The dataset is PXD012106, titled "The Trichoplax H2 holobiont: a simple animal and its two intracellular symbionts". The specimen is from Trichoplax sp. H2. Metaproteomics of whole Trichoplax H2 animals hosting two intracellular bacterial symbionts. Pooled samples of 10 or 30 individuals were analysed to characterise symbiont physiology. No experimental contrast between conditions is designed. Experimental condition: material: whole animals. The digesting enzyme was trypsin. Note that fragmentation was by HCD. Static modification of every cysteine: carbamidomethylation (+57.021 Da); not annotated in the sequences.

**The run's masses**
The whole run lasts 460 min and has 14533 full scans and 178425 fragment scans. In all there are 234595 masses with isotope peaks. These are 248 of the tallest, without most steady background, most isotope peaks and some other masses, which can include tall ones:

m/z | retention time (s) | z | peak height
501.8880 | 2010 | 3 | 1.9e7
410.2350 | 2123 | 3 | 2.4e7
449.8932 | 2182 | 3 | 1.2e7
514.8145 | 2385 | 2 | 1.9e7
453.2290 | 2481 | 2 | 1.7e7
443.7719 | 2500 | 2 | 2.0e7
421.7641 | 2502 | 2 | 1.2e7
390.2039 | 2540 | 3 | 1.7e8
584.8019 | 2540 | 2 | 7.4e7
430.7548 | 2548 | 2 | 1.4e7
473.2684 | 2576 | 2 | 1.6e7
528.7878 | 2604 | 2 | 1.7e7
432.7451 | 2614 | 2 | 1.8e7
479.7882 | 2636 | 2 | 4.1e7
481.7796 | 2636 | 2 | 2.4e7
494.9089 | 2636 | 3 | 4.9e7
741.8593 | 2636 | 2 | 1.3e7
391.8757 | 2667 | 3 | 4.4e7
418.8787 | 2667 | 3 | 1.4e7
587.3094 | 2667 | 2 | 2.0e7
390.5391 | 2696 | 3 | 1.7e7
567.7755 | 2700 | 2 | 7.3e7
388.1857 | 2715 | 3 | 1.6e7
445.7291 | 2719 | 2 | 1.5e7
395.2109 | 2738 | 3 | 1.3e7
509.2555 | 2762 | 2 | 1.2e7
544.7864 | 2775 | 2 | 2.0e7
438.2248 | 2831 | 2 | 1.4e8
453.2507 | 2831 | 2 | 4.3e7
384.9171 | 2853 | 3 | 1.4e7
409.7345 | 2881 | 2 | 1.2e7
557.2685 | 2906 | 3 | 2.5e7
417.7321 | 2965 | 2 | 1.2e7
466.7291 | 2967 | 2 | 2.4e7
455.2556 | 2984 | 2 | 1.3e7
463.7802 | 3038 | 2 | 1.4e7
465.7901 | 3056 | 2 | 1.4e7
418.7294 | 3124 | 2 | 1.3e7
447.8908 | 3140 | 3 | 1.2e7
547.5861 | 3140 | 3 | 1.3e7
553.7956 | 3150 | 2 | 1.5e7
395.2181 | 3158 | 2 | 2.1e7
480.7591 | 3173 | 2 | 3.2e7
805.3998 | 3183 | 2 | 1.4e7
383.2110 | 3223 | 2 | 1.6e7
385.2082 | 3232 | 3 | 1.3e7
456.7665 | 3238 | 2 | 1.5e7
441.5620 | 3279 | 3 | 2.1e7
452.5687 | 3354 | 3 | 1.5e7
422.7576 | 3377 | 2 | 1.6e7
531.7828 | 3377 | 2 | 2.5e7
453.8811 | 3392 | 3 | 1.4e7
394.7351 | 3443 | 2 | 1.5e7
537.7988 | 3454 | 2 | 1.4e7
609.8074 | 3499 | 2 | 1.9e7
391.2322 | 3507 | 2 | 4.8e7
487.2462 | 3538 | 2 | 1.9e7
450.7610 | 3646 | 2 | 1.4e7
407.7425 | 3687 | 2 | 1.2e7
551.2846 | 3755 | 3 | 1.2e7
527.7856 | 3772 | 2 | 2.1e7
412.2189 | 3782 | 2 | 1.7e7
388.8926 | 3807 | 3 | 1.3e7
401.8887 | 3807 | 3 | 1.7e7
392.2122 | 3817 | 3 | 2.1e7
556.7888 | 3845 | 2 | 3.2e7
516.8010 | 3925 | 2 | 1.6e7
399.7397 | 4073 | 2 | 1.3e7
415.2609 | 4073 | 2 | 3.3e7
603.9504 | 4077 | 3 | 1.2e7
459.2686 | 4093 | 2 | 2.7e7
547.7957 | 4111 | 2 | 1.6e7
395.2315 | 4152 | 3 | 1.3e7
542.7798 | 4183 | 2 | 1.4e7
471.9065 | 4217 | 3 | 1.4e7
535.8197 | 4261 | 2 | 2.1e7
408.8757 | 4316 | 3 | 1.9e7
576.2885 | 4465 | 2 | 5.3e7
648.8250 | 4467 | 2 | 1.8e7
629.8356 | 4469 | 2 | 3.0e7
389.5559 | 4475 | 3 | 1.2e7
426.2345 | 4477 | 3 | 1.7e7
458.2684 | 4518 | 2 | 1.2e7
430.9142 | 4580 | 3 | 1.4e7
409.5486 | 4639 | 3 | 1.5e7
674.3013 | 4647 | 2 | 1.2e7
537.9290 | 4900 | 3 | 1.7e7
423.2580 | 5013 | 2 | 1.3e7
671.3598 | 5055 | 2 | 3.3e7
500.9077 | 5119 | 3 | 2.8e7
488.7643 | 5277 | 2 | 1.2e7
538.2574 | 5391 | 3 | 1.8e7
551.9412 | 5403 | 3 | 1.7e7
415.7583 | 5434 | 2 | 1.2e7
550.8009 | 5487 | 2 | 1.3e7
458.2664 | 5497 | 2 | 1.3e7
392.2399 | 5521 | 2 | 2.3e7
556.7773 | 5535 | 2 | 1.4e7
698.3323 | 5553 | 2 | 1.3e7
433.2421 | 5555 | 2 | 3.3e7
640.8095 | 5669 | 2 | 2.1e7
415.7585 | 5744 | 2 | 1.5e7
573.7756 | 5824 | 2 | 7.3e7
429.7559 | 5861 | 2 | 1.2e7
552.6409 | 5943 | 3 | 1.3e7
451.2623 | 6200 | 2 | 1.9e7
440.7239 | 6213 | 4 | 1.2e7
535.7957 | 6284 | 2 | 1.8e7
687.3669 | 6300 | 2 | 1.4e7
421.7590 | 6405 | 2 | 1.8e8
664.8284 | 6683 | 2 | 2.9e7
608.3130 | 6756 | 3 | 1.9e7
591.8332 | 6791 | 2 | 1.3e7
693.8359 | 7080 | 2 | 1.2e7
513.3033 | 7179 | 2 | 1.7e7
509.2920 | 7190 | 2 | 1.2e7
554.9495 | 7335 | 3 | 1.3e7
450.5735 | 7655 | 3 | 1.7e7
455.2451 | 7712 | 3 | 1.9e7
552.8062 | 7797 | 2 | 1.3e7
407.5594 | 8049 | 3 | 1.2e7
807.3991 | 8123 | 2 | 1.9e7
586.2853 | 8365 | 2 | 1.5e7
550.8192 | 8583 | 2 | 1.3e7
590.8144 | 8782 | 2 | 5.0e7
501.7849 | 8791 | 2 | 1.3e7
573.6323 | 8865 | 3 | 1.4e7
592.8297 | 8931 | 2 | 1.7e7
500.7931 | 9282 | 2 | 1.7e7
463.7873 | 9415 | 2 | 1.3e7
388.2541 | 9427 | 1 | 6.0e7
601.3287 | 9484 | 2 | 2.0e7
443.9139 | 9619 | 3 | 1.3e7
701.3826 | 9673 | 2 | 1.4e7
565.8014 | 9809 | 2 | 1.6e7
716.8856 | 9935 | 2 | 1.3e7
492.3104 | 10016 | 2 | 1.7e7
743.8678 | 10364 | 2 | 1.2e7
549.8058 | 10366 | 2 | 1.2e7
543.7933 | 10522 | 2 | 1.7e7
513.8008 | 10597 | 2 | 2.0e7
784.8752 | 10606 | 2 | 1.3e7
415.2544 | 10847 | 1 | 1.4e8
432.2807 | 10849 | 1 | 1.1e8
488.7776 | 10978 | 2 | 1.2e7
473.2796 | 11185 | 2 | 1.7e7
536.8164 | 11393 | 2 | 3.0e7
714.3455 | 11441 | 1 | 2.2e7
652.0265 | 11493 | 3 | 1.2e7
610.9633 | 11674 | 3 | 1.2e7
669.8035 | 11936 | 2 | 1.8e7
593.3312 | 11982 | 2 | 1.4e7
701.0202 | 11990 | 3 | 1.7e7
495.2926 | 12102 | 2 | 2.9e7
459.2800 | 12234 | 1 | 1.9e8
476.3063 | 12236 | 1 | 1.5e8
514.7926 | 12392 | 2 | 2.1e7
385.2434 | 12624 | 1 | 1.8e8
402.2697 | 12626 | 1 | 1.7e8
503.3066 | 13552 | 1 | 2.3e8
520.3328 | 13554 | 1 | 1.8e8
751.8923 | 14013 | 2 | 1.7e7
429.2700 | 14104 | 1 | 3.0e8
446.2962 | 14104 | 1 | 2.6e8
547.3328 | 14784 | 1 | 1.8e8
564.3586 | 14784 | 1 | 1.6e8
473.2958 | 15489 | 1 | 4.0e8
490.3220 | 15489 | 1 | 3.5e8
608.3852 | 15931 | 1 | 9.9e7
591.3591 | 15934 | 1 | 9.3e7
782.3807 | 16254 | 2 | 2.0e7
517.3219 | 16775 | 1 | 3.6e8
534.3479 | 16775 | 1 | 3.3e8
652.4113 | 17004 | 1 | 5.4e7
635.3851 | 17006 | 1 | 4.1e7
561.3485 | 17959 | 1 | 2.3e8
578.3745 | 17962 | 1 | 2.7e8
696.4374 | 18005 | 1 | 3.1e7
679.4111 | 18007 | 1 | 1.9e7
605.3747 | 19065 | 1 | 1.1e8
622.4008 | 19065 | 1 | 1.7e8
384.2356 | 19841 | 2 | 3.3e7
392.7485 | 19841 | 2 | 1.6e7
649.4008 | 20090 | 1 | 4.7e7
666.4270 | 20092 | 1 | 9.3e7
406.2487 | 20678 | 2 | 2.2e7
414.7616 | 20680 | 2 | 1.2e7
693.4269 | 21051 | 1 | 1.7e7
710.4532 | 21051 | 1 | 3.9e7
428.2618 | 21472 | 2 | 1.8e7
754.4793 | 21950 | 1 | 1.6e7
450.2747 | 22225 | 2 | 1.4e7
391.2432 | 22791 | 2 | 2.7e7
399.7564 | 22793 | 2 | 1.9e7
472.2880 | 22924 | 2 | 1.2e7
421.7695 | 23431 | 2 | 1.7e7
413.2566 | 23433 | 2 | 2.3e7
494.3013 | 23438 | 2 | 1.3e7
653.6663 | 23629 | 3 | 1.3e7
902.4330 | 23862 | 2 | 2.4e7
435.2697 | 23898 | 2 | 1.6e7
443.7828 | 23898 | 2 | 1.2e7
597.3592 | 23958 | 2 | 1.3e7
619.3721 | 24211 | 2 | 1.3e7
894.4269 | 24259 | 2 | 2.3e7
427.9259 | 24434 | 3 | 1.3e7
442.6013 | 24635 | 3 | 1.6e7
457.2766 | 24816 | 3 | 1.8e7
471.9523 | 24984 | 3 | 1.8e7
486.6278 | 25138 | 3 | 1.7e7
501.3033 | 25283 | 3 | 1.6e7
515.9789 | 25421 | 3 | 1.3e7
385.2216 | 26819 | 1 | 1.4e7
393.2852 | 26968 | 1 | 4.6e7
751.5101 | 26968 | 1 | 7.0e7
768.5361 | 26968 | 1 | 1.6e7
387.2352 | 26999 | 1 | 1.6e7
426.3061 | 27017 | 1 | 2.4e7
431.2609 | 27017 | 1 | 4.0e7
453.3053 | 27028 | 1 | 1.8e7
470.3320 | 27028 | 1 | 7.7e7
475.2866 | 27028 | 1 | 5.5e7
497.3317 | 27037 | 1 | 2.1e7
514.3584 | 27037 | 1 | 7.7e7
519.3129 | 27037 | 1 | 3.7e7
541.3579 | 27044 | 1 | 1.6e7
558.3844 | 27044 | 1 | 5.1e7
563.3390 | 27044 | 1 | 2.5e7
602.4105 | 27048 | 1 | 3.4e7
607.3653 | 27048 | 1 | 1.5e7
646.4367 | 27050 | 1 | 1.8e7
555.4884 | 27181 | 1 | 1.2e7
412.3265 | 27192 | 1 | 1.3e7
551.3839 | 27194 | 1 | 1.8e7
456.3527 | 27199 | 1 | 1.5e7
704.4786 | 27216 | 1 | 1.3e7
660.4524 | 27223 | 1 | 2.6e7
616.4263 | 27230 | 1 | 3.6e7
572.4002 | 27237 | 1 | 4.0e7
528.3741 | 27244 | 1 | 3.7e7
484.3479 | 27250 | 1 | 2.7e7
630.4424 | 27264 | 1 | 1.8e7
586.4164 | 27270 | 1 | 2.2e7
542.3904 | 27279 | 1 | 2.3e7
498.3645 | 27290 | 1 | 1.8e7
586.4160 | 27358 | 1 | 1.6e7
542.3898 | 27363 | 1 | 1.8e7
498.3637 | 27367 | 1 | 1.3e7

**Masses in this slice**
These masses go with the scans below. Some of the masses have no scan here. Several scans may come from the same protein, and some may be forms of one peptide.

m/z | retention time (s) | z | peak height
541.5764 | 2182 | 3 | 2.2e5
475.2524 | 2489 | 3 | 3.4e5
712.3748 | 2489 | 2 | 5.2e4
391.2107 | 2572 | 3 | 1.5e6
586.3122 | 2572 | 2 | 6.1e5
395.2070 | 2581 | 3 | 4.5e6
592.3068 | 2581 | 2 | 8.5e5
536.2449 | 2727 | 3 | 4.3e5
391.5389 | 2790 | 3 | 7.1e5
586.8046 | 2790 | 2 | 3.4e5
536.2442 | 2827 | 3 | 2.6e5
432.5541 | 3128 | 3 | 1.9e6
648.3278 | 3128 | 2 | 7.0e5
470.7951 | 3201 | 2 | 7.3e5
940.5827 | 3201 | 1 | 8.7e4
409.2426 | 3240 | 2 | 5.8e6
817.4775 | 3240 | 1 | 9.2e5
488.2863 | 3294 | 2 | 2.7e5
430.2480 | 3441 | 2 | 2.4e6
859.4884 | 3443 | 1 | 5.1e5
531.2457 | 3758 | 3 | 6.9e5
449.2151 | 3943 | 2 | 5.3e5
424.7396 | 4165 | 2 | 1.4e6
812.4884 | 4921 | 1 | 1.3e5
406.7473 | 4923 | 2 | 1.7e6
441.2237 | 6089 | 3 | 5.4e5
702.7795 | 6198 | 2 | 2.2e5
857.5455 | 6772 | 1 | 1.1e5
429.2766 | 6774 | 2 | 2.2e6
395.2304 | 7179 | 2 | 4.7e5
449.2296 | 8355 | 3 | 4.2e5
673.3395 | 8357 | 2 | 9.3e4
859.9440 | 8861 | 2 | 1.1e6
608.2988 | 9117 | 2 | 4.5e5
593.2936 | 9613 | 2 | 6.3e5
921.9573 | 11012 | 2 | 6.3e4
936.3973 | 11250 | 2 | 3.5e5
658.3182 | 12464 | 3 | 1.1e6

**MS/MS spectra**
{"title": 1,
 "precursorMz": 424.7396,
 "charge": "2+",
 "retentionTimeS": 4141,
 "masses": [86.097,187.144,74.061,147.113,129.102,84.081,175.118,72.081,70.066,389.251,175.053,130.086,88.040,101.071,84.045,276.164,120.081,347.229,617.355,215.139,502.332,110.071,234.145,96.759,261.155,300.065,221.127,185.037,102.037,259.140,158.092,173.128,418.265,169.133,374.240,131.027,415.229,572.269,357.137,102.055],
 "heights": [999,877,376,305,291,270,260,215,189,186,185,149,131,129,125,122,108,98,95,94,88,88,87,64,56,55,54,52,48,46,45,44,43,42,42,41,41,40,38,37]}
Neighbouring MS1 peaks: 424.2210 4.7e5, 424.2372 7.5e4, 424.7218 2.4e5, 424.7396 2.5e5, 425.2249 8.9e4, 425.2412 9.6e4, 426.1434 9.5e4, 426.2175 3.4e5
Peaks accounted for:
  147.113 y1
  347.229 y3
  418.265 y4
  215.139 b2
  129.102 y1-H2O
  130.086 y1-NH3
  74.061 a1
  187.144 a2
  84.081 K-NH3 immonium
  86.097 L/I immonium
  88.040 D immonium
Top candidate: TLTDASIK
Confidence: fairly confident

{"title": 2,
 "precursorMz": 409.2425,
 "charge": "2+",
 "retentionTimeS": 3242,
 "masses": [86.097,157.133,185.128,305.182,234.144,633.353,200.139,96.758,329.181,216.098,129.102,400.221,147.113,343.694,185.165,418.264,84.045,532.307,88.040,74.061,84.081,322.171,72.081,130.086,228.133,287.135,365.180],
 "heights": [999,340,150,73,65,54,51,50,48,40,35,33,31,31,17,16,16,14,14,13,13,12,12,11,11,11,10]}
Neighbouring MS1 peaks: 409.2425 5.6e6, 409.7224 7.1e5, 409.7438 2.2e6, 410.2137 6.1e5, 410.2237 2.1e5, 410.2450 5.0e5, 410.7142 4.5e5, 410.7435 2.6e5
Peaks accounted for:
  147.113 y1
  234.144 y2
  305.182 y3
  418.264 y4
  532.307 y5
  633.353 y6
  185.128 b2
  400.221 b4
  129.102 y1-H2O
  130.086 y1-NH3
  343.694 y7-H2O++
  157.133 a2
  200.139 int. NI-CO
  216.098 int. TN
  228.133 int. NI
  287.135 int. ATN
  329.181 int. TNI
  74.061 T immonium
  84.081 K-NH3 immonium
  86.097 L/I immonium
Top candidate: LATNIASK
Confidence: confident

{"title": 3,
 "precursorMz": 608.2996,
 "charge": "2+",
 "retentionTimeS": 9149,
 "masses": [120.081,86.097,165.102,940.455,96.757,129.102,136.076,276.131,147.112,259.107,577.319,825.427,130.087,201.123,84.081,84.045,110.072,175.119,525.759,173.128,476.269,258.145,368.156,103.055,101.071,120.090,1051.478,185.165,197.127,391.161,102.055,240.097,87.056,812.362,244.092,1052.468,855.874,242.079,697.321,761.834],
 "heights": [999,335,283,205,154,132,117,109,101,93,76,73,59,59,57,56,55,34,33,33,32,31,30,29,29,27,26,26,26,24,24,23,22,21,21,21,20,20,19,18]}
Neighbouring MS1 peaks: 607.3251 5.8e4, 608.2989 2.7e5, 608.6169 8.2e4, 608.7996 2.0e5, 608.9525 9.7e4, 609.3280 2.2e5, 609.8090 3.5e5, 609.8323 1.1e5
Peaks accounted for:
  147.112 y1
  476.269 y4
  577.319 y5
  825.427 y7
  276.131 b2
  391.161 b3
  940.455 b8
  129.102 y1-H2O
  130.087 y1-NH3
  258.145 y2-H2O
  525.759 y9-H2O++
  259.107 b2-NH3
  1051.478 b9-H2O
  1052.468 b9-NH3
  173.128 int. SI-CO
  201.123 int. SI
  244.092 int. QD
  84.045 E-H2O immonium
  84.081 K-NH3 immonium
  86.097 L/I immonium
  101.071 Q immonium
  102.055 E immonium
  120.081 F immonium
Top candidate: FQDTFTSIEK
Confidence: confident

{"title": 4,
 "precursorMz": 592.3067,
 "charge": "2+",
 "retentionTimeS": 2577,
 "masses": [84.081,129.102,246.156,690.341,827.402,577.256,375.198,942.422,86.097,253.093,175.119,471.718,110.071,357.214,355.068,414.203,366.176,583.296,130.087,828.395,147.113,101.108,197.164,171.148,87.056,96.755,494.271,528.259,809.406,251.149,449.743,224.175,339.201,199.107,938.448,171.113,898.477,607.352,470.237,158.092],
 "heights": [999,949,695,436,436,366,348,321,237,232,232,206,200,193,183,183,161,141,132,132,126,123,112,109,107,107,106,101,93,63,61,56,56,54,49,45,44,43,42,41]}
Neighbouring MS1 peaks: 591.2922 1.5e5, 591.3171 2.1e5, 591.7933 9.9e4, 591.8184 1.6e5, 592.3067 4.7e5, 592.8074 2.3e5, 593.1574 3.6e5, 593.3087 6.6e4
Peaks accounted for:
  175.119 y1
  246.156 y2
  375.198 y3
  577.256 y5
  690.341 y6
  827.402 y7
  414.203 y7++
  942.422 y8
  471.718 y8++
  528.259 y9++
  357.214 b3
  494.271 b4
  607.352 b5
  809.406 b7
  938.448 b8
  158.092 y1-NH3
  224.175 b2-H2O
  339.201 b3-H2O
  101.108 a1
  583.296 prec-H2O++
  251.149 int. HL
  253.093 int. DH
  366.176 int. LDH
  84.081 K-NH3 immonium
  86.097 L/I immonium
  110.071 H immonium
Top candidate: KLDHLSDEAR
Confidence: confident

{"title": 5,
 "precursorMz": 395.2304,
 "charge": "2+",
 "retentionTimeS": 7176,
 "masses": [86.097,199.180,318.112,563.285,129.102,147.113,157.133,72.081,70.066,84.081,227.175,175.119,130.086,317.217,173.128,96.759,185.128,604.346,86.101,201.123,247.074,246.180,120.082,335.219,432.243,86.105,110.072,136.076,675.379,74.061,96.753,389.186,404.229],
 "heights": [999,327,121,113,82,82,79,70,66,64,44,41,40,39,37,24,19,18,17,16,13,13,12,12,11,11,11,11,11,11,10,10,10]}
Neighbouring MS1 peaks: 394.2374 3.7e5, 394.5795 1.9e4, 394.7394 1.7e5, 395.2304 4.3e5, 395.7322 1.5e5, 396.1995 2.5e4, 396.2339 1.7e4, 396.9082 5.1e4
Peaks accounted for:
  147.113 y1
  246.180 y2
  317.217 y3
  432.243 y4
  563.285 y5
  227.175 b2
  129.102 y1-H2O
  130.086 y1-NH3
  199.180 a2
  247.074 int. MD
  318.112 int. MDA
  72.081 V immonium
  84.081 K-NH3 immonium
  86.097 L/I immonium
Top candidate: LIMDAVK
Confidence: fairly confident

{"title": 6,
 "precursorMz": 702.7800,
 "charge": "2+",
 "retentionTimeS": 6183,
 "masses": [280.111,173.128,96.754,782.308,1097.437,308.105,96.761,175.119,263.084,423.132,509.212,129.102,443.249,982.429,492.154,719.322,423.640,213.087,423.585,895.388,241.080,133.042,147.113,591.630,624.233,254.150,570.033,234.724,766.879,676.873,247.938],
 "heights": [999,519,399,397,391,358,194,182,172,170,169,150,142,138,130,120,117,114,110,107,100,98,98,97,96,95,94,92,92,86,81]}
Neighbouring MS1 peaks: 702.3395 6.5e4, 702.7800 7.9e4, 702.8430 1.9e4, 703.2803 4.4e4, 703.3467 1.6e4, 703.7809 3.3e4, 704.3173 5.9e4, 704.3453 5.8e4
Peaks accounted for:
  175.119 y1
  509.212 y4
  624.233 y5
  782.308 y7
  895.388 y8
  982.429 y9
  1097.437 y10
  308.105 b2
  423.132 b3
  492.154 b4-H2O
  133.042 a1
  280.111 a2
Top candidate: CFDSLGTDSSCR
Confidence: confident

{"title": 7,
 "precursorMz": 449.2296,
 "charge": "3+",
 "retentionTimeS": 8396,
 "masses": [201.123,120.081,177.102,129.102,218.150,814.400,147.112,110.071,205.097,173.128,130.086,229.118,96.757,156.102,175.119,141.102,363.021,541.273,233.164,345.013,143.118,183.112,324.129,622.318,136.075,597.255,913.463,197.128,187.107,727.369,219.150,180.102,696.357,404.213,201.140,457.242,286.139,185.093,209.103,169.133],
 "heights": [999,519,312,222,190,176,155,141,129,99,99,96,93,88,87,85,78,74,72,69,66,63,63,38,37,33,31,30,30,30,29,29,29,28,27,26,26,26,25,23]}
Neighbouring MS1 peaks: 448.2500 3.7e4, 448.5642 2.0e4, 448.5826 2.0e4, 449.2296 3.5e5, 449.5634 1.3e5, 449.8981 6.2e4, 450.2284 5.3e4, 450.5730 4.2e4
Peaks accounted for:
  147.112 y1
  218.150 y2
  404.213 y4
  541.273 y5
  727.369 y7
  814.400 y8
  913.463 y9
  457.242 y9++
  229.118 b2
  286.139 b3
  129.102 y1-H2O
  130.086 y1-NH3
  201.123 a2
  177.102 int. GF-CO
  187.107 int. VS
  205.097 int. GF
  209.103 int. HA
  324.129 int. HAD
  110.071 H immonium
  120.081 F immonium
Top candidate: DIGFVSSVHADAK
Confidence: confident

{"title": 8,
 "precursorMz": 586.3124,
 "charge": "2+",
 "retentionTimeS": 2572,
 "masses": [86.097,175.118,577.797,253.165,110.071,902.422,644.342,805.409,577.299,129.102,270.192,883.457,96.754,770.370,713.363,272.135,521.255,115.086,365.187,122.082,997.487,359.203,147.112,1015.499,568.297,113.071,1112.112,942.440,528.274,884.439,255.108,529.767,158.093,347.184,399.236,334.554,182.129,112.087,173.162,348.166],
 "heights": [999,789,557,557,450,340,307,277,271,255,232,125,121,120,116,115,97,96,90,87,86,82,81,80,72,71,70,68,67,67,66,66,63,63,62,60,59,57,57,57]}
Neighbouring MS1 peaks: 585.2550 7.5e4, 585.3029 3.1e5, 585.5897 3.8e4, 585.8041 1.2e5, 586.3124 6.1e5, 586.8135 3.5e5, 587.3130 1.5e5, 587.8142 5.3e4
Peaks accounted for:
  175.118 y1
  644.342 y6
  902.422 y8
  529.767 y9++
  270.192 b2
  399.236 b3
  528.274 b4
  713.363 b6
  770.370 b7
  883.457 b8
  997.487 b9
  158.093 y1-NH3
  272.135 y2-NH3
  884.439 y8-H2O
  521.255 y9-NH3++
  253.165 b2-NH3
  577.299 prec-H2O++
  577.797 prec-NH3++
  86.097 L/I immonium
  112.087 R-NH3 immonium
Top candidate: IREEANGLNR
Confidence: confident

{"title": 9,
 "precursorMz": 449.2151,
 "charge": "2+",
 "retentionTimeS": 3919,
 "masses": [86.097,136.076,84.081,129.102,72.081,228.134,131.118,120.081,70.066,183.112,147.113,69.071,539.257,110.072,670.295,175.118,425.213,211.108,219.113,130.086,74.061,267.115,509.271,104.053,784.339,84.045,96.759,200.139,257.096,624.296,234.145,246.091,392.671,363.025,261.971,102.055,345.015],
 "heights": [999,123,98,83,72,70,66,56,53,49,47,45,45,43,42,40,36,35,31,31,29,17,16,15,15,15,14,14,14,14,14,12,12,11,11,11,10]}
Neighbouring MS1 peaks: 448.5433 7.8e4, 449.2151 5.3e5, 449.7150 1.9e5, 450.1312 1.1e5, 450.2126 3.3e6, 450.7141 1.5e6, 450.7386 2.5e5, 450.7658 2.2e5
Peaks accounted for:
  175.118 y1
  425.213 y3
  539.257 y4
  670.295 y5
  784.339 y6
  392.671 y6++
  228.134 b2
  211.108 b2-NH3
  200.139 a2
  246.091 int. NM
  86.097 L/I immonium
  104.053 M immonium
  136.076 Y immonium
Top candidate: INMNYSR
Confidence: confident

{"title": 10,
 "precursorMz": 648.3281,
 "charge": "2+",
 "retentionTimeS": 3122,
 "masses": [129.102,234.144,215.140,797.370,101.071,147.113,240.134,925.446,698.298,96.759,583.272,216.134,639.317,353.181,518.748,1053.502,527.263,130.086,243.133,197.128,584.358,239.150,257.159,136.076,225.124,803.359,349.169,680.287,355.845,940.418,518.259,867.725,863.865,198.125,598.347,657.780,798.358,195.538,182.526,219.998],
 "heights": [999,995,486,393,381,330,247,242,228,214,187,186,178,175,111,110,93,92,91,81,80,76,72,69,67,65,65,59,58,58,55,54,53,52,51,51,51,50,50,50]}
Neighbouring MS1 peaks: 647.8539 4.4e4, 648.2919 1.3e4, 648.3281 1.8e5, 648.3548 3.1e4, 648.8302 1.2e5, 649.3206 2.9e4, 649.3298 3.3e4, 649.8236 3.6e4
Peaks accounted for:
  147.113 y1
  234.144 y2
  349.169 y3
  583.272 y5
  698.298 y6
  797.370 y7
  925.446 y8
  1053.502 y9
  527.263 y9++
  243.133 b2
  598.347 b5
  129.102 y1-H2O
  130.086 y1-NH3
  216.134 y2-H2O
  680.287 y6-H2O
  518.259 y9-H2O++
  518.748 y9-NH3++
  225.124 b2-H2O
  353.181 b3-H2O
  215.140 a2
  639.317 prec-H2O++
  257.159 int. QK
  101.071 Q immonium
  136.076 Y immonium
Top candidate: EIQKVDYADSK
Confidence: confident

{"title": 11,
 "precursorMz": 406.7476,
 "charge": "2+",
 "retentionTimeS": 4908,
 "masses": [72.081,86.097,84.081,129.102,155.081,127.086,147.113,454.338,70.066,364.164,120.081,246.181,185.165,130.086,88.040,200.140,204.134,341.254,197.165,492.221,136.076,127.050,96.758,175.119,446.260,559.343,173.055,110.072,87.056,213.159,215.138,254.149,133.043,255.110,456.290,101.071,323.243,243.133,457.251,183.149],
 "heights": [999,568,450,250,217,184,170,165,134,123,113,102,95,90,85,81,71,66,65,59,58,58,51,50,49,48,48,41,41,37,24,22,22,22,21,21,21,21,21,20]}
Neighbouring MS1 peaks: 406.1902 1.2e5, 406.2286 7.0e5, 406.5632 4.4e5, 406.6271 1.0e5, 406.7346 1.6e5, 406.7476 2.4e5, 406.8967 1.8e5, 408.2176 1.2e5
Peaks accounted for:
  147.113 y1
  246.181 y2
  446.260 y4
  559.343 y5
  155.081 b2
  254.149 b3
  129.102 y1-H2O
  130.086 y1-NH3
  127.086 a2
  185.165 int. VI-CO
  213.159 int. VI
  70.066 P immonium
  72.081 V immonium
  84.081 K-NH3 immonium
  86.097 L/I immonium
Top candidate: GPVIAEVK
Confidence: confident
Further peaks fit a co-eluting peptide: KLVIVGDGACGK/3 at m/z 406.23, with y2 204.134, b3 341.254, y3 364.164, b4 454.338, y5 492.221

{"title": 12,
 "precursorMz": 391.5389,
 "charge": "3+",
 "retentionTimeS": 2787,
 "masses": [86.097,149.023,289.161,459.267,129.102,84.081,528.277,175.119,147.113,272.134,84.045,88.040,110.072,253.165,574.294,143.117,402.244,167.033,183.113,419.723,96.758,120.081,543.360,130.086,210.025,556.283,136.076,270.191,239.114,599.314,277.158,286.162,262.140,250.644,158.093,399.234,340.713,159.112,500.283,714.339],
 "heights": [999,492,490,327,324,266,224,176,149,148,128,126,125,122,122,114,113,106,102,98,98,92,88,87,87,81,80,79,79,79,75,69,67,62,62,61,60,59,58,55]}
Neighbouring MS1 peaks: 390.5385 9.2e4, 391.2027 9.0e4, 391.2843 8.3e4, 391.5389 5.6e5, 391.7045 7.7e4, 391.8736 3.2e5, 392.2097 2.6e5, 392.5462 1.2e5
Against scan 8, this peptide measures about 0.98 Da heavier. Recurring here: scan 8's b2, b3, b4 and y1. Shifted by that mass: that scan's b6 to 714.339.
Peaks accounted for:
  175.119 y1
  289.161 y2
  402.244 y3
  459.267 y4
  574.294 y5
  270.191 b2
  399.234 b3
  528.277 b4
  599.314 b5
  714.339 b6
  158.093 y1-NH3
  272.134 y2-NH3
  253.165 b2-NH3
  500.283 a4
  84.045 E-H2O immonium
  86.097 L/I immonium
Top candidate: IREEAN(+0.98)GLNR
Confidence: confident

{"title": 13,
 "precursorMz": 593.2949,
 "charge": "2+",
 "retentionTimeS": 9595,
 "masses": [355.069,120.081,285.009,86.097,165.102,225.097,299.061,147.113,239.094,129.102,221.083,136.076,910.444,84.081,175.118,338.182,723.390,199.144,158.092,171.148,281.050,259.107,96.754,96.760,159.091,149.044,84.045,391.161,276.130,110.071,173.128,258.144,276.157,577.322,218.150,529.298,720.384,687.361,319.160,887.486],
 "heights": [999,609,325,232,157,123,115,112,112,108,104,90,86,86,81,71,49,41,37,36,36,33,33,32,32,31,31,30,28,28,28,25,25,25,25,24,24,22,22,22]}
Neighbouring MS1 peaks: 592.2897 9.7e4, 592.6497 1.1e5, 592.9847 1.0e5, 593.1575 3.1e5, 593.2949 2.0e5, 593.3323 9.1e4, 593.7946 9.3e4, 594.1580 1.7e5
Peaks accounted for:
  147.113 y1
  276.157 y2
  577.322 y5
  276.130 b2
  391.161 b3
  910.444 b8
  129.102 y1-H2O
  258.144 y2-H2O
  259.107 b2-NH3
  84.045 E-H2O immonium
  84.081 K-NH3 immonium
  86.097 L/I immonium
  120.081 F immonium
Top candidate: FQDAFTSIEK
Confidence: confident

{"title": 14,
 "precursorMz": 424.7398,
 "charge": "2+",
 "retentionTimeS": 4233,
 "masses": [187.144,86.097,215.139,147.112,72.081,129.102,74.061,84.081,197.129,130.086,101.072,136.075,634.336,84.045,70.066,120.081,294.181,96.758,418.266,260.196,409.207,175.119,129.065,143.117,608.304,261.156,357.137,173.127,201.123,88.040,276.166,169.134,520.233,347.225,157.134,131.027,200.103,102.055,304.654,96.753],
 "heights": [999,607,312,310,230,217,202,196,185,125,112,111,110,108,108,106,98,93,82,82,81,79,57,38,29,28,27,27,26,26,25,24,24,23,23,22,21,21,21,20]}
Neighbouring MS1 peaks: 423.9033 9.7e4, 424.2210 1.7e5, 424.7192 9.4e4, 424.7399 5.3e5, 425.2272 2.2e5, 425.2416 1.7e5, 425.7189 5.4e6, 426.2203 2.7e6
Same precursor as scan 1, but 2 min later. The peaks in common include that scan's b2, y1, y3 and y4.
Peaks accounted for:
  147.112 y1
  260.196 y2
  347.225 y3
  418.266 y4
  634.336 y6
  215.139 b2
  129.102 y1-H2O
  130.086 y1-NH3
  201.123 y4-NH3++
  197.129 b2-H2O
  74.061 a1
  187.144 a2
  84.081 K-NH3 immonium
  86.097 L/I immonium
  88.040 D immonium
Top candidate: TLTDASIK
Confidence: confident

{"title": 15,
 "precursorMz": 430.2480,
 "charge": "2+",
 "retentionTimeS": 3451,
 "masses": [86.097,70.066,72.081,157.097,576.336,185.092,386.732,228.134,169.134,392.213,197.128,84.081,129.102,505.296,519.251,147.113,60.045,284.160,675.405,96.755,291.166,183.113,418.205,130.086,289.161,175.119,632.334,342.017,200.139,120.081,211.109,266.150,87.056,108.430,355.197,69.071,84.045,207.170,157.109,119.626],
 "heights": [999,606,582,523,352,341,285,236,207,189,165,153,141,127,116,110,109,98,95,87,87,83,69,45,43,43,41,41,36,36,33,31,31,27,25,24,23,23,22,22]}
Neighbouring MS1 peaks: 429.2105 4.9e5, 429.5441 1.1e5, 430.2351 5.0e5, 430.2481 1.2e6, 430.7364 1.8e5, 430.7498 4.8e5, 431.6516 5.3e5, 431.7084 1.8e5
Peaks accounted for:
  147.113 y1
  291.166 y3
  392.213 y4
  505.296 y5
  576.336 y6
  675.405 y7
  386.732 y8++
  185.092 b2
  284.160 b3
  355.197 b4
  129.102 y1-H2O
  130.086 y1-NH3
  266.150 b3-H2O
  60.045 a1
  157.097 a2
  169.134 int. PV-CO
  197.128 int. PV
  70.066 P immonium
  72.081 V immonium
  84.081 K-NH3 immonium
  86.097 L/I immonium
Top candidate: SPVAITGSK
Confidence: confident

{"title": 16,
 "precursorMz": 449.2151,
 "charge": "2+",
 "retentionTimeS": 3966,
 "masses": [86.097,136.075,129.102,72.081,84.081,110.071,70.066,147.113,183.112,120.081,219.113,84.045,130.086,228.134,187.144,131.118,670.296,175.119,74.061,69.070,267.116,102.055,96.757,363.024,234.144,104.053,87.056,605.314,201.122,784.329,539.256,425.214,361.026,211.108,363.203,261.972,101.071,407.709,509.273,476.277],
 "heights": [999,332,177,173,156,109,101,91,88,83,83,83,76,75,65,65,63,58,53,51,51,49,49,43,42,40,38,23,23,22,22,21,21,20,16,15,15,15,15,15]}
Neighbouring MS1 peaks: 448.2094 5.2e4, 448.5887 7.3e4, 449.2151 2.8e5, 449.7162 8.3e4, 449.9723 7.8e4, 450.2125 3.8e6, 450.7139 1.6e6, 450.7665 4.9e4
Same precursor as scan 9. The peaks in common include that scan's b2, y1, y3, y4 and y5.
Peaks accounted for:
  175.119 y1
  425.214 y3
  539.256 y4
  670.296 y5
  228.134 b2
  211.108 b2-NH3
  86.097 L/I immonium
  87.056 N immonium
  104.053 M immonium
  136.075 Y immonium
Top candidate: INMNYSR
Confidence: confident

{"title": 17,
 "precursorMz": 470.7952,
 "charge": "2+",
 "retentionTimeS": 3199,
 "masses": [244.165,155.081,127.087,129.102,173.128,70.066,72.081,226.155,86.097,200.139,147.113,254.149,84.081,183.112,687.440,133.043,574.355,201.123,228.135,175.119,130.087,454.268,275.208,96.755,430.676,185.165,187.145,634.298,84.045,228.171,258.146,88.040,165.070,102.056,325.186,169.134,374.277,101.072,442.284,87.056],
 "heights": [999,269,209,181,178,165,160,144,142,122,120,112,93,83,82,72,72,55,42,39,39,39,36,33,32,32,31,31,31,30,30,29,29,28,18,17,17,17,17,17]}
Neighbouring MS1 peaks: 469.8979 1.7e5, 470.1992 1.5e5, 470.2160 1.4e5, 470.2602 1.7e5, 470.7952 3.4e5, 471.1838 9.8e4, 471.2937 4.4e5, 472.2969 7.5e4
Against scan 11, this peptide measures about 128.10 Da heavier. Recurring here: that scan's b2, b3 and y1. Shifted by that mass: that scan's y2 to 374.277 (y3 here), y4 to 574.355 (y5 here), y5 to 687.440 (y6 here).
Peaks accounted for:
  147.113 y1
  275.208 y2
  374.277 y3
  574.355 y5
  687.440 y6
  442.284 y8++
  155.081 b2
  254.149 b3
  129.102 y1-H2O
  130.087 y1-NH3
  127.087 a2
  226.155 a3
  228.171 int. VK
  70.066 P immonium
  72.081 V immonium
  84.045 E-H2O immonium
  84.081 K-NH3 immonium
  86.097 L/I immonium
  102.056 E immonium
Top candidate: GPVIAEVKK
Confidence: confident

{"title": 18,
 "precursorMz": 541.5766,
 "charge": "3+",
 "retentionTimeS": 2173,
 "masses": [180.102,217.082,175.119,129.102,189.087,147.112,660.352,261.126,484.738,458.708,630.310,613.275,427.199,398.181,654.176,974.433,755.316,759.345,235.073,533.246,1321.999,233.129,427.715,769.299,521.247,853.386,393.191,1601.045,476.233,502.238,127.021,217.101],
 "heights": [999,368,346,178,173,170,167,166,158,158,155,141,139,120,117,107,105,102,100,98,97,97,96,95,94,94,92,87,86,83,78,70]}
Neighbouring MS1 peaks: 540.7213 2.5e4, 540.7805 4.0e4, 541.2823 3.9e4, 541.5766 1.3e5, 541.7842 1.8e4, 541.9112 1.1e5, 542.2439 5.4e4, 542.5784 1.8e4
Peaks accounted for:
  147.112 y1
  502.238 y4
  759.345 y6
  974.433 y8
  755.316 y13++
  261.126 b2
  129.102 y1-H2O
  613.275 y5-NH3
  233.129 a2
Top candidate: IM(+15.99)SEATNTEQM(+15.99)AHK
Confidence: confident

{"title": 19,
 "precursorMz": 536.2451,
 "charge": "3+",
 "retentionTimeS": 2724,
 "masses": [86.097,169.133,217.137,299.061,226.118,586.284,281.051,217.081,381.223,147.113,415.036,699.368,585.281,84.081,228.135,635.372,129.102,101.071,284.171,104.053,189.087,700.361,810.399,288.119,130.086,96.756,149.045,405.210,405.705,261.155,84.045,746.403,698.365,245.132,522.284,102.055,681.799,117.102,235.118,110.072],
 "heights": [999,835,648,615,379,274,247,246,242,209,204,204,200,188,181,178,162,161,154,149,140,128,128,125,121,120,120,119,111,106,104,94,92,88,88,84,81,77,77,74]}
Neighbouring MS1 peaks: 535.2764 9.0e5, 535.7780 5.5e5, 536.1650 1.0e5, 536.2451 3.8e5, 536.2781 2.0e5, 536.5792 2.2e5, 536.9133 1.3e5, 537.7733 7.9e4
Peaks accounted for:
  147.113 y1
  284.171 y2
  681.799 y12++
  245.132 b2
  129.102 y1-H2O
  130.086 y1-NH3
  217.137 a2
  288.119 int. SEA
  84.045 E-H2O immonium
  84.081 K-NH3 immonium
  86.097 L/I immonium
  101.071 Q immonium
  102.055 E immonium
  104.053 M immonium
  110.072 H immonium
Top candidate: IMSEATNTEQM(+15.99)AHK
Confidence: tentative

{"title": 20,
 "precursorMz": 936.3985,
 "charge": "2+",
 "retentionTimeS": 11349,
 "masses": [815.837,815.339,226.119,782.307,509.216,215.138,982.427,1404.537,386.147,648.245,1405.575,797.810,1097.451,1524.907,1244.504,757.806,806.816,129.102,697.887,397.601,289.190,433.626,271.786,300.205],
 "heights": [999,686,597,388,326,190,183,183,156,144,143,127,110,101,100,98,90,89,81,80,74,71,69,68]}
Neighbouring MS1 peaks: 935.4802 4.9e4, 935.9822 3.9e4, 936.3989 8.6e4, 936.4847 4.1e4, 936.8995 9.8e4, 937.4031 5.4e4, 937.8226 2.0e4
Compared with scan 6, this peptide measures about 467.24 Da heavier. Shared peaks include scan 6's y4, y7, y9 and y10.
Peaks accounted for:
  509.216 y4
  782.307 y7
  982.427 y9
  1097.451 y10
  1244.504 y11
  1404.537 y12
  815.339 y14++
  757.806 y13-H2O++
  806.816 y14-NH3++
  215.138 a2
  226.119 int. PQ
  386.147 int. PQC
  648.245 int. PQCFD
  815.837 y14++ 13C
Top candidate: EIPQCFDSLGTDSSCR
Confidence: fairly confident

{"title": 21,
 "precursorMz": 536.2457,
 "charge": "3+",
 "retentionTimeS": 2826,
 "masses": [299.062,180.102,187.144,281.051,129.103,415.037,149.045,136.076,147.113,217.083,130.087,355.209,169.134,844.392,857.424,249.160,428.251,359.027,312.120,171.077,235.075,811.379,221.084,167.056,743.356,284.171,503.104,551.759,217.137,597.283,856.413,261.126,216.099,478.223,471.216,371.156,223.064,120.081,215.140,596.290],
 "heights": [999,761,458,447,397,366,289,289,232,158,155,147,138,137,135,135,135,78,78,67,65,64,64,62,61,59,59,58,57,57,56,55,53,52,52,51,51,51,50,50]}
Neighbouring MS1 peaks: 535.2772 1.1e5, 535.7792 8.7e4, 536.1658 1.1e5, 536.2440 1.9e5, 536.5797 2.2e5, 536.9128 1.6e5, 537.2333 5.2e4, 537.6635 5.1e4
Against scan 18, the neutral mass is about 15.99 Da lighter. Recurring here: scan 18's b2 and y1. Shifted by that mass: that scan's y6 to 743.356.
Peaks accounted for:
  147.113 y1
  284.171 y2
  355.209 y3
  743.356 y6
  844.392 y7
  261.126 b2
  129.103 y1-H2O
  130.087 y1-NH3
  597.283 y5-NH3
  471.216 y8-NH3++
Top candidate: IM(+15.99)SEATNTEQMAHK
Confidence: fairly confident

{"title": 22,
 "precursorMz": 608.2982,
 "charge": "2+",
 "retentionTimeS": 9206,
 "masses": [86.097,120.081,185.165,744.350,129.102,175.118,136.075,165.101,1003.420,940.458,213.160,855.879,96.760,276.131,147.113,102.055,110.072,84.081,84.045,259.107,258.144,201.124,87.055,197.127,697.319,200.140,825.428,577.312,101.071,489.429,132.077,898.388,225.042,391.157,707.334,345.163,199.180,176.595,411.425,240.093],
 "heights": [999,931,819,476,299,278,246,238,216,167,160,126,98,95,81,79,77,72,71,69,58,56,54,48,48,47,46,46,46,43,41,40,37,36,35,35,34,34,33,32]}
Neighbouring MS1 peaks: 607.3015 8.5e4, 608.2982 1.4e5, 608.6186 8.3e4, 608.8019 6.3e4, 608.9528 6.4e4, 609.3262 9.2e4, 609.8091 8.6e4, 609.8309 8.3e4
The same precursor as scan 3. Recurring here: scan 3's b2, b3, y1, y5 and y7.
Peaks accounted for:
  147.113 y1
  577.312 y5
  825.428 y7
  940.458 y8
  276.131 b2
  391.157 b3
  129.102 y1-H2O
  258.144 y2-H2O
  259.107 b2-NH3
  84.045 E-H2O immonium
  84.081 K-NH3 immonium
  86.097 L/I immonium
  101.071 Q immonium
  102.055 E immonium
  120.081 F immonium
Top candidate: FQDTFTSIEK
Confidence: confident

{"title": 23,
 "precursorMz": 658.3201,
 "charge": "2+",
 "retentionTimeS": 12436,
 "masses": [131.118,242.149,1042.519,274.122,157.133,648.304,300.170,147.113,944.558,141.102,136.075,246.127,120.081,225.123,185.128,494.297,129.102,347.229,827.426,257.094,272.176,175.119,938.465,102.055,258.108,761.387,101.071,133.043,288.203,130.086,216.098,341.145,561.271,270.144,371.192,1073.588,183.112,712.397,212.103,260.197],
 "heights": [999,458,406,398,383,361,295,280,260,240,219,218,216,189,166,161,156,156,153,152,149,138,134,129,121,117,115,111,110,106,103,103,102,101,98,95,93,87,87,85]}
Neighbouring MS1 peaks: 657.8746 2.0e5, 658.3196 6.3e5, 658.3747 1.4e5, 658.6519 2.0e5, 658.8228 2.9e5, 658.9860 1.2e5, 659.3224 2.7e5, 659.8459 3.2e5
Peaks accounted for:
  147.113 y1
  260.197 y2
  347.229 y3
  494.297 y4
  712.397 y6
  827.426 y7
  1042.519 y9
  274.122 b2
  129.102 y1-H2O
  130.086 y1-NH3
  938.465 y8-NH3
  246.127 a2
  101.071 Q immonium
  120.081 F immonium
  133.043 C(cam) immonium
Top candidate: LCSQDAFFSIK
Confidence: confident

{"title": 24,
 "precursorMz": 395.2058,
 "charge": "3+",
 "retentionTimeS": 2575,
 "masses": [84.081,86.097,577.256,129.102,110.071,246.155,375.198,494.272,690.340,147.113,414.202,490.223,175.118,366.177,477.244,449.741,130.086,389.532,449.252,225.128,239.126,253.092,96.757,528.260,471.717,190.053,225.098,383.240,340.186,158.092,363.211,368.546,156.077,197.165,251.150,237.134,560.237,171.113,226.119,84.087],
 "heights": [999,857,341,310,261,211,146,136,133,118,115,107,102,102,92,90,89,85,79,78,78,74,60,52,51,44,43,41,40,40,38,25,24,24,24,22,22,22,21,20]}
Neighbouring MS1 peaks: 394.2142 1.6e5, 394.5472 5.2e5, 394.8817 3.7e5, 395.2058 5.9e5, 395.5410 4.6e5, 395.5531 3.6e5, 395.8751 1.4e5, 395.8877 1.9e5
Same neutral mass as scan 4, in a different charge state and at about the same time. Recurring here: scan 4's y1, y2, y3, y5, y6, y7++, y8++ and y9++.
Peaks accounted for:
  175.118 y1
  246.155 y2
  375.198 y3
  490.223 y4
  577.256 y5
  690.340 y6
  414.202 y7++
  471.717 y8++
  528.260 y9++
  494.272 b4
  158.092 y1-NH3
  340.186 b3-NH3
  477.244 b4-NH3
  239.126 b4-NH3++
  389.532 prec-NH3+++
  225.098 int. DH-CO
  251.150 int. HL
  253.092 int. DH
  366.177 int. LDH
  84.081 K-NH3 immonium
  86.097 L/I immonium
  110.071 H immonium
Top candidate: KLDHLSDEAR
Confidence: confident

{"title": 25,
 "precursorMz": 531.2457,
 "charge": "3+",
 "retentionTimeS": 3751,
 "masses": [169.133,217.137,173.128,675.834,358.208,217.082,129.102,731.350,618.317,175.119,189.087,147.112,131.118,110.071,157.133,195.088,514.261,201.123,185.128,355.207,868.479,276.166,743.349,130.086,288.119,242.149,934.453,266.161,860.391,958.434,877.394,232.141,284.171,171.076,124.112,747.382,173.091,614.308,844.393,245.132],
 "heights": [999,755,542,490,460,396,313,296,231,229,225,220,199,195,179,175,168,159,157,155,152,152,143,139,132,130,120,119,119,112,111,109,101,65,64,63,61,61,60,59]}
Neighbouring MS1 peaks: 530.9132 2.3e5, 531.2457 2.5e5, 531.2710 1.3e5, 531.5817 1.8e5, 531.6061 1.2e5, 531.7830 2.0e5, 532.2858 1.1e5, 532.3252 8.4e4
Peaks accounted for:
  147.112 y1
  284.171 y2
  355.207 y3
  614.308 y5
  743.349 y6
  844.393 y7
  958.434 y8
  245.132 b2
  129.102 y1-H2O
  130.086 y1-NH3
  266.161 y2-H2O
  217.137 a2
  288.119 int. SEA
  110.071 H immonium
Top candidate: IMSEATNTEQMAHK picked at isotope +1
Confidence: confident

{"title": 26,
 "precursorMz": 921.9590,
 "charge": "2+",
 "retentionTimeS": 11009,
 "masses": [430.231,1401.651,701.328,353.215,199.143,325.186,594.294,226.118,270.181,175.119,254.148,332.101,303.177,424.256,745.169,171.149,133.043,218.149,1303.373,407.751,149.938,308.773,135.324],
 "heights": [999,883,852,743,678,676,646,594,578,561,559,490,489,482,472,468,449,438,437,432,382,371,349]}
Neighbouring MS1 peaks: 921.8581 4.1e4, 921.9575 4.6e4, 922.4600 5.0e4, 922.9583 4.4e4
Peaks accounted for:
  218.149 y2
  430.231 y4
  1401.651 y13
  701.328 y13++
  199.143 b2
  270.181 b3
  353.215 b4-H2O
  424.256 b5-H2O
  171.149 a2
  226.118 int. APG
  133.043 C(cam) immonium
Top candidate: VVATAPGCGVIECVPDAK
Confidence: fairly confident

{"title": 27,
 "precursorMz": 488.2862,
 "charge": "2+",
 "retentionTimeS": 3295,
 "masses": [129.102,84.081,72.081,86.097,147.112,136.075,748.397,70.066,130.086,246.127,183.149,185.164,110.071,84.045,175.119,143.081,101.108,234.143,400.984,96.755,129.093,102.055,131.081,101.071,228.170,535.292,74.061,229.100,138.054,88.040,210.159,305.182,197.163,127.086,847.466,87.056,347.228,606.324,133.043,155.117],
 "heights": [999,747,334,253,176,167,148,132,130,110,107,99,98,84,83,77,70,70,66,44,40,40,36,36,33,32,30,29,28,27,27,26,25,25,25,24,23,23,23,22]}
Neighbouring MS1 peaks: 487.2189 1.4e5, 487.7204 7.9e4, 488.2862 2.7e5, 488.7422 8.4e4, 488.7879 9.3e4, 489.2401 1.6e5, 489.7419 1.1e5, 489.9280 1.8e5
Peaks accounted for:
  147.112 y1
  234.143 y2
  347.228 y3
  535.292 y5
  606.324 y6
  748.397 y8
  847.466 y9
  228.170 b2
  129.102 y1-H2O
  130.086 y1-NH3
  210.159 b2-H2O
  101.108 a1
  72.081 V immonium
  84.081 K-NH3 immonium
  86.097 L/I immonium
Top candidate: KVAAAGMLSK
Confidence: confident

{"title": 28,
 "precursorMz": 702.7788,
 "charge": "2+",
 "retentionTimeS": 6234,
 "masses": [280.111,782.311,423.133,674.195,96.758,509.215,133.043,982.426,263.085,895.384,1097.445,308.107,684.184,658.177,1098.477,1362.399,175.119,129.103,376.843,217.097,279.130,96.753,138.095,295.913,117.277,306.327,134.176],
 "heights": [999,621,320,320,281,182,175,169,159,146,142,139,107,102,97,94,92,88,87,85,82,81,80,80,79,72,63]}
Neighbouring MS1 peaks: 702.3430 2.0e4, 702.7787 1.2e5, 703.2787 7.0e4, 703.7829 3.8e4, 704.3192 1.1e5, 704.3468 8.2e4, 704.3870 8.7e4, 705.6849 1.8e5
Same precursor as scan 6. Recurring here: that scan's b2, b3, y1, y4, y7, y8, y9 and y10.
Peaks accounted for:
  175.119 y1
  509.215 y4
  782.311 y7
  895.384 y8
  982.426 y9
  1097.445 y10
  308.107 b2
  423.133 b3
  133.043 a1
  280.111 a2
Top candidate: CFDSLGTDSSCR
Confidence: confident

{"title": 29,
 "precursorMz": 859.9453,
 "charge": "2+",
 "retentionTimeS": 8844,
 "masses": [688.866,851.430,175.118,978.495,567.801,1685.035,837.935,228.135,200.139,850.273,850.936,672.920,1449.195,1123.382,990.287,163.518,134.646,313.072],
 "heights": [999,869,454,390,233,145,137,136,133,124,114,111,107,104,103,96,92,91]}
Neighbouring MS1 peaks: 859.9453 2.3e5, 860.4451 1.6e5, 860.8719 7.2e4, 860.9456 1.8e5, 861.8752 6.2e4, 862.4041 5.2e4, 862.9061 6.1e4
Peaks accounted for: no ion series assigned
Top candidate: unidentified

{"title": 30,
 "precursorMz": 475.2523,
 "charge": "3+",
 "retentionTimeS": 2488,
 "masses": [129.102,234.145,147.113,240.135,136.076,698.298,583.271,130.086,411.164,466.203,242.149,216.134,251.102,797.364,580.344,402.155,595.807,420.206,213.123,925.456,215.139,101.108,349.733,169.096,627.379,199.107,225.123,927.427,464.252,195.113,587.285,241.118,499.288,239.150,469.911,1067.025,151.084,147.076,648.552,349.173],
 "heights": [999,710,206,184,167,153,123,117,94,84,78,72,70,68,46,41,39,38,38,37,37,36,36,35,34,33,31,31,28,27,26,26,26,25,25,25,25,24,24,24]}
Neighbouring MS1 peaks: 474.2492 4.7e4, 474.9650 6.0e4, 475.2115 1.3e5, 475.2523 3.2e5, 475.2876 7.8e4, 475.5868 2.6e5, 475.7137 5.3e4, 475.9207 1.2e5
Compared with scan 10, the neutral mass is about 128.09 Da heavier. Shared peaks include scan 10's y1, y2, y3, y5, y6, y7 and y8.
Peaks accounted for:
  147.113 y1
  234.145 y2
  349.173 y3
  420.206 y4
  583.271 y5
  698.298 y6
  797.364 y7
  925.456 y8
  499.288 b4
  627.379 b5
  595.807 b10++
  129.102 y1-H2O
  130.086 y1-NH3
  216.134 y2-H2O
  240.135 b2-H2O
  241.118 b2-NH3
  587.285 b10-NH3++
  101.108 a1
  242.149 int. IQ
  136.076 Y immonium
Top candidate: KEIQKVDYADSK
Confidence: confident

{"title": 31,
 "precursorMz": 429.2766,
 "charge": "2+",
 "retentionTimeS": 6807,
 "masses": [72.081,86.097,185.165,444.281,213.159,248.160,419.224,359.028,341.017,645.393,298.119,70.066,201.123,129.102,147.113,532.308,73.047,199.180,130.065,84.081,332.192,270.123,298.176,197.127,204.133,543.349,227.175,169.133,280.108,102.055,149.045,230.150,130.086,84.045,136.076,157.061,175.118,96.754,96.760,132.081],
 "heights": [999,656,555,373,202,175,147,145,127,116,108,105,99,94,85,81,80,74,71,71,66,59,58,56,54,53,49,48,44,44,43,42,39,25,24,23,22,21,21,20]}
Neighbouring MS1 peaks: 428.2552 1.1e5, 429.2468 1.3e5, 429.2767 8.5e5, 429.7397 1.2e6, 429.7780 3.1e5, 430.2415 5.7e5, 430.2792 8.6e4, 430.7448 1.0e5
Peaks accounted for:
  147.113 y1
  204.133 y2
  332.192 y4
  419.224 y5
  532.308 y6
  645.393 y7
  213.159 b2
  129.102 y1-H2O
  130.086 y1-NH3
  185.165 a2
  199.180 int. II-CO
  201.123 int. LS
  227.175 int. II
  72.081 V immonium
  84.081 K-NH3 immonium
  86.097 L/I immonium
Top candidate: VIILSGAGK
Confidence: confident

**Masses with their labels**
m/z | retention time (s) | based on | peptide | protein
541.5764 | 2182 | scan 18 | IM(+15.99)SEATNTEQM(+15.99)AHK | Uncharacterized protein (B3RYX3)
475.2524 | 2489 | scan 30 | KEIQKVDYADSK | Uncharacterized protein (B3RYX3)
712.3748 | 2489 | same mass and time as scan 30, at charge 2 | KEIQKVDYADSK | Uncharacterized protein (B3RYX3)
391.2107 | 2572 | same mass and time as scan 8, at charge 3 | IREEANGLNR | Uncharacterized protein (B3RYX3)
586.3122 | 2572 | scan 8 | IREEANGLNR | Uncharacterized protein (B3RYX3)
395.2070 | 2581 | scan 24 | KLDHLSDEAR | Uncharacterized protein (B3RYX3)
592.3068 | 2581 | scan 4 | KLDHLSDEAR | Uncharacterized protein (B3RYX3)
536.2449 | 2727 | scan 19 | IMSEATNTEQM(+15.99)AHK (uncertain) | Uncharacterized protein (B3RYX3), if the peptide is right
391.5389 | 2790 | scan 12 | IREEAN(+0.98)GLNR | Uncharacterized protein (B3RYX3)
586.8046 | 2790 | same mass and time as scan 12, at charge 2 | IREEAN(+0.98)GLNR | Uncharacterized protein (B3RYX3)
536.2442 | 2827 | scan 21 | IM(+15.99)SEATNTEQMAHK | Uncharacterized protein (B3RYX3)
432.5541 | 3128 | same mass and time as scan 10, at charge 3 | EIQKVDYADSK | Uncharacterized protein (B3RYX3)
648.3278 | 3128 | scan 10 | EIQKVDYADSK | Uncharacterized protein (B3RYX3)
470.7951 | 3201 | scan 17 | GPVIAEVKK | Uncharacterized protein (B3RYX3)
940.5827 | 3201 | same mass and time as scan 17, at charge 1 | GPVIAEVKK | Uncharacterized protein (B3RYX3)
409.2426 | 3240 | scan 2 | LATNIASK | Delta(3,5)-Delta(2,4)-dienoyl-CoA isomerase, mitochondrial (B3RL87)
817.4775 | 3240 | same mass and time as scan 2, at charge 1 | LATNIASK | Delta(3,5)-Delta(2,4)-dienoyl-CoA isomerase, mitochondrial (B3RL87)
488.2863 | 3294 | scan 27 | KVAAAGMLSK | Uncharacterized protein (B3RYX3)
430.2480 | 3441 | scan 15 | SPVAITGSK | Delta(3,5)-Delta(2,4)-dienoyl-CoA isomerase, mitochondrial (B3RL87)
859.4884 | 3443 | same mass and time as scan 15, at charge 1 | SPVAITGSK | Delta(3,5)-Delta(2,4)-dienoyl-CoA isomerase, mitochondrial (B3RL87)
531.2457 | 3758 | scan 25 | IMSEATNTEQMAHK picked at isotope +1 | Uncharacterized protein (B3RYX3)
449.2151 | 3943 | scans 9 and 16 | INMNYSR | Delta(3,5)-Delta(2,4)-dienoyl-CoA isomerase, mitochondrial (B3RL87)
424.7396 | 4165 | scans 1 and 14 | TLTDASIK | Delta(3,5)-Delta(2,4)-dienoyl-CoA isomerase, mitochondrial (B3RL87)
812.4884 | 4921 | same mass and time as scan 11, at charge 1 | GPVIAEVK | Uncharacterized protein (B3RYX3)
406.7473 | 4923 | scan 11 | GPVIAEVK | Uncharacterized protein (B3RYX3)
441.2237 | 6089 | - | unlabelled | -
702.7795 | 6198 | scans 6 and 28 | CFDSLGTDSSCR | Delta(3,5)-Delta(2,4)-dienoyl-CoA isomerase, mitochondrial (B3RL87)
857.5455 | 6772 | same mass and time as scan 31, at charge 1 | VIILSGAGK | Delta(3,5)-Delta(2,4)-dienoyl-CoA isomerase, mitochondrial (B3RL87)
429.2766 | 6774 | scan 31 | VIILSGAGK | Delta(3,5)-Delta(2,4)-dienoyl-CoA isomerase, mitochondrial (B3RL87)
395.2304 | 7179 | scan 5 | LIMDAVK | Uncharacterized protein (B3RYX3)
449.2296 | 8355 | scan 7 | DIGFVSSVHADAK | Delta(3,5)-Delta(2,4)-dienoyl-CoA isomerase, mitochondrial (B3RL87)
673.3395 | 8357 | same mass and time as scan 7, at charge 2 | DIGFVSSVHADAK | Delta(3,5)-Delta(2,4)-dienoyl-CoA isomerase, mitochondrial (B3RL87)
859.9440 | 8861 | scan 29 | unlabelled | -
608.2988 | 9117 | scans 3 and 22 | FQDTFTSIEK | Delta(3,5)-Delta(2,4)-dienoyl-CoA isomerase, mitochondrial (B3RL87)
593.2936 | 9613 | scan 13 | FQDAFTSIEK | a variant or close relative of Delta(3,5)-Delta(2,4)-dienoyl-CoA isomerase, mitochondrial (B3RL87)
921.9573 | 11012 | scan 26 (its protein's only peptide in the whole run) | VVATAPGCGVIECVPDAK | 1-phosphatidylinositol 4-kinase (B3RTP4) (rests on one peptide)
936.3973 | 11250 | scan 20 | EIPQCFDSLGTDSSCR | Delta(3,5)-Delta(2,4)-dienoyl-CoA isomerase, mitochondrial (B3RL87)
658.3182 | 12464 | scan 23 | LCSQDAFFSIK | Delta(3,5)-Delta(2,4)-dienoyl-CoA isomerase, mitochondrial (B3RL87)

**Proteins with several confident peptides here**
- Scans 1, 2, 3, 6, 7, 9, 13, 14, 15, 16, 20, 22, 23, 28 and 31: 11 peptides of Delta(3,5)-Delta(2,4)-dienoyl-CoA isomerase, mitochondrial (TRIADDRAFT_20308, B3RL87, Trichoplax adhaerens) or of its close relatives.
- Scans 4, 5, 8, 10, 11, 12, 17, 18, 21, 24, 25, 27 and 30: 9 peptides of Uncharacterized protein (TRIADDRAFT_63996, B3RYX3, Trichoplax adhaerens). These scans cover residues 33-42, 131-142, 184-197, 245-253, 286-295, 313-322 and 334-340 of its 346 residues. Scan 19 may belong here too.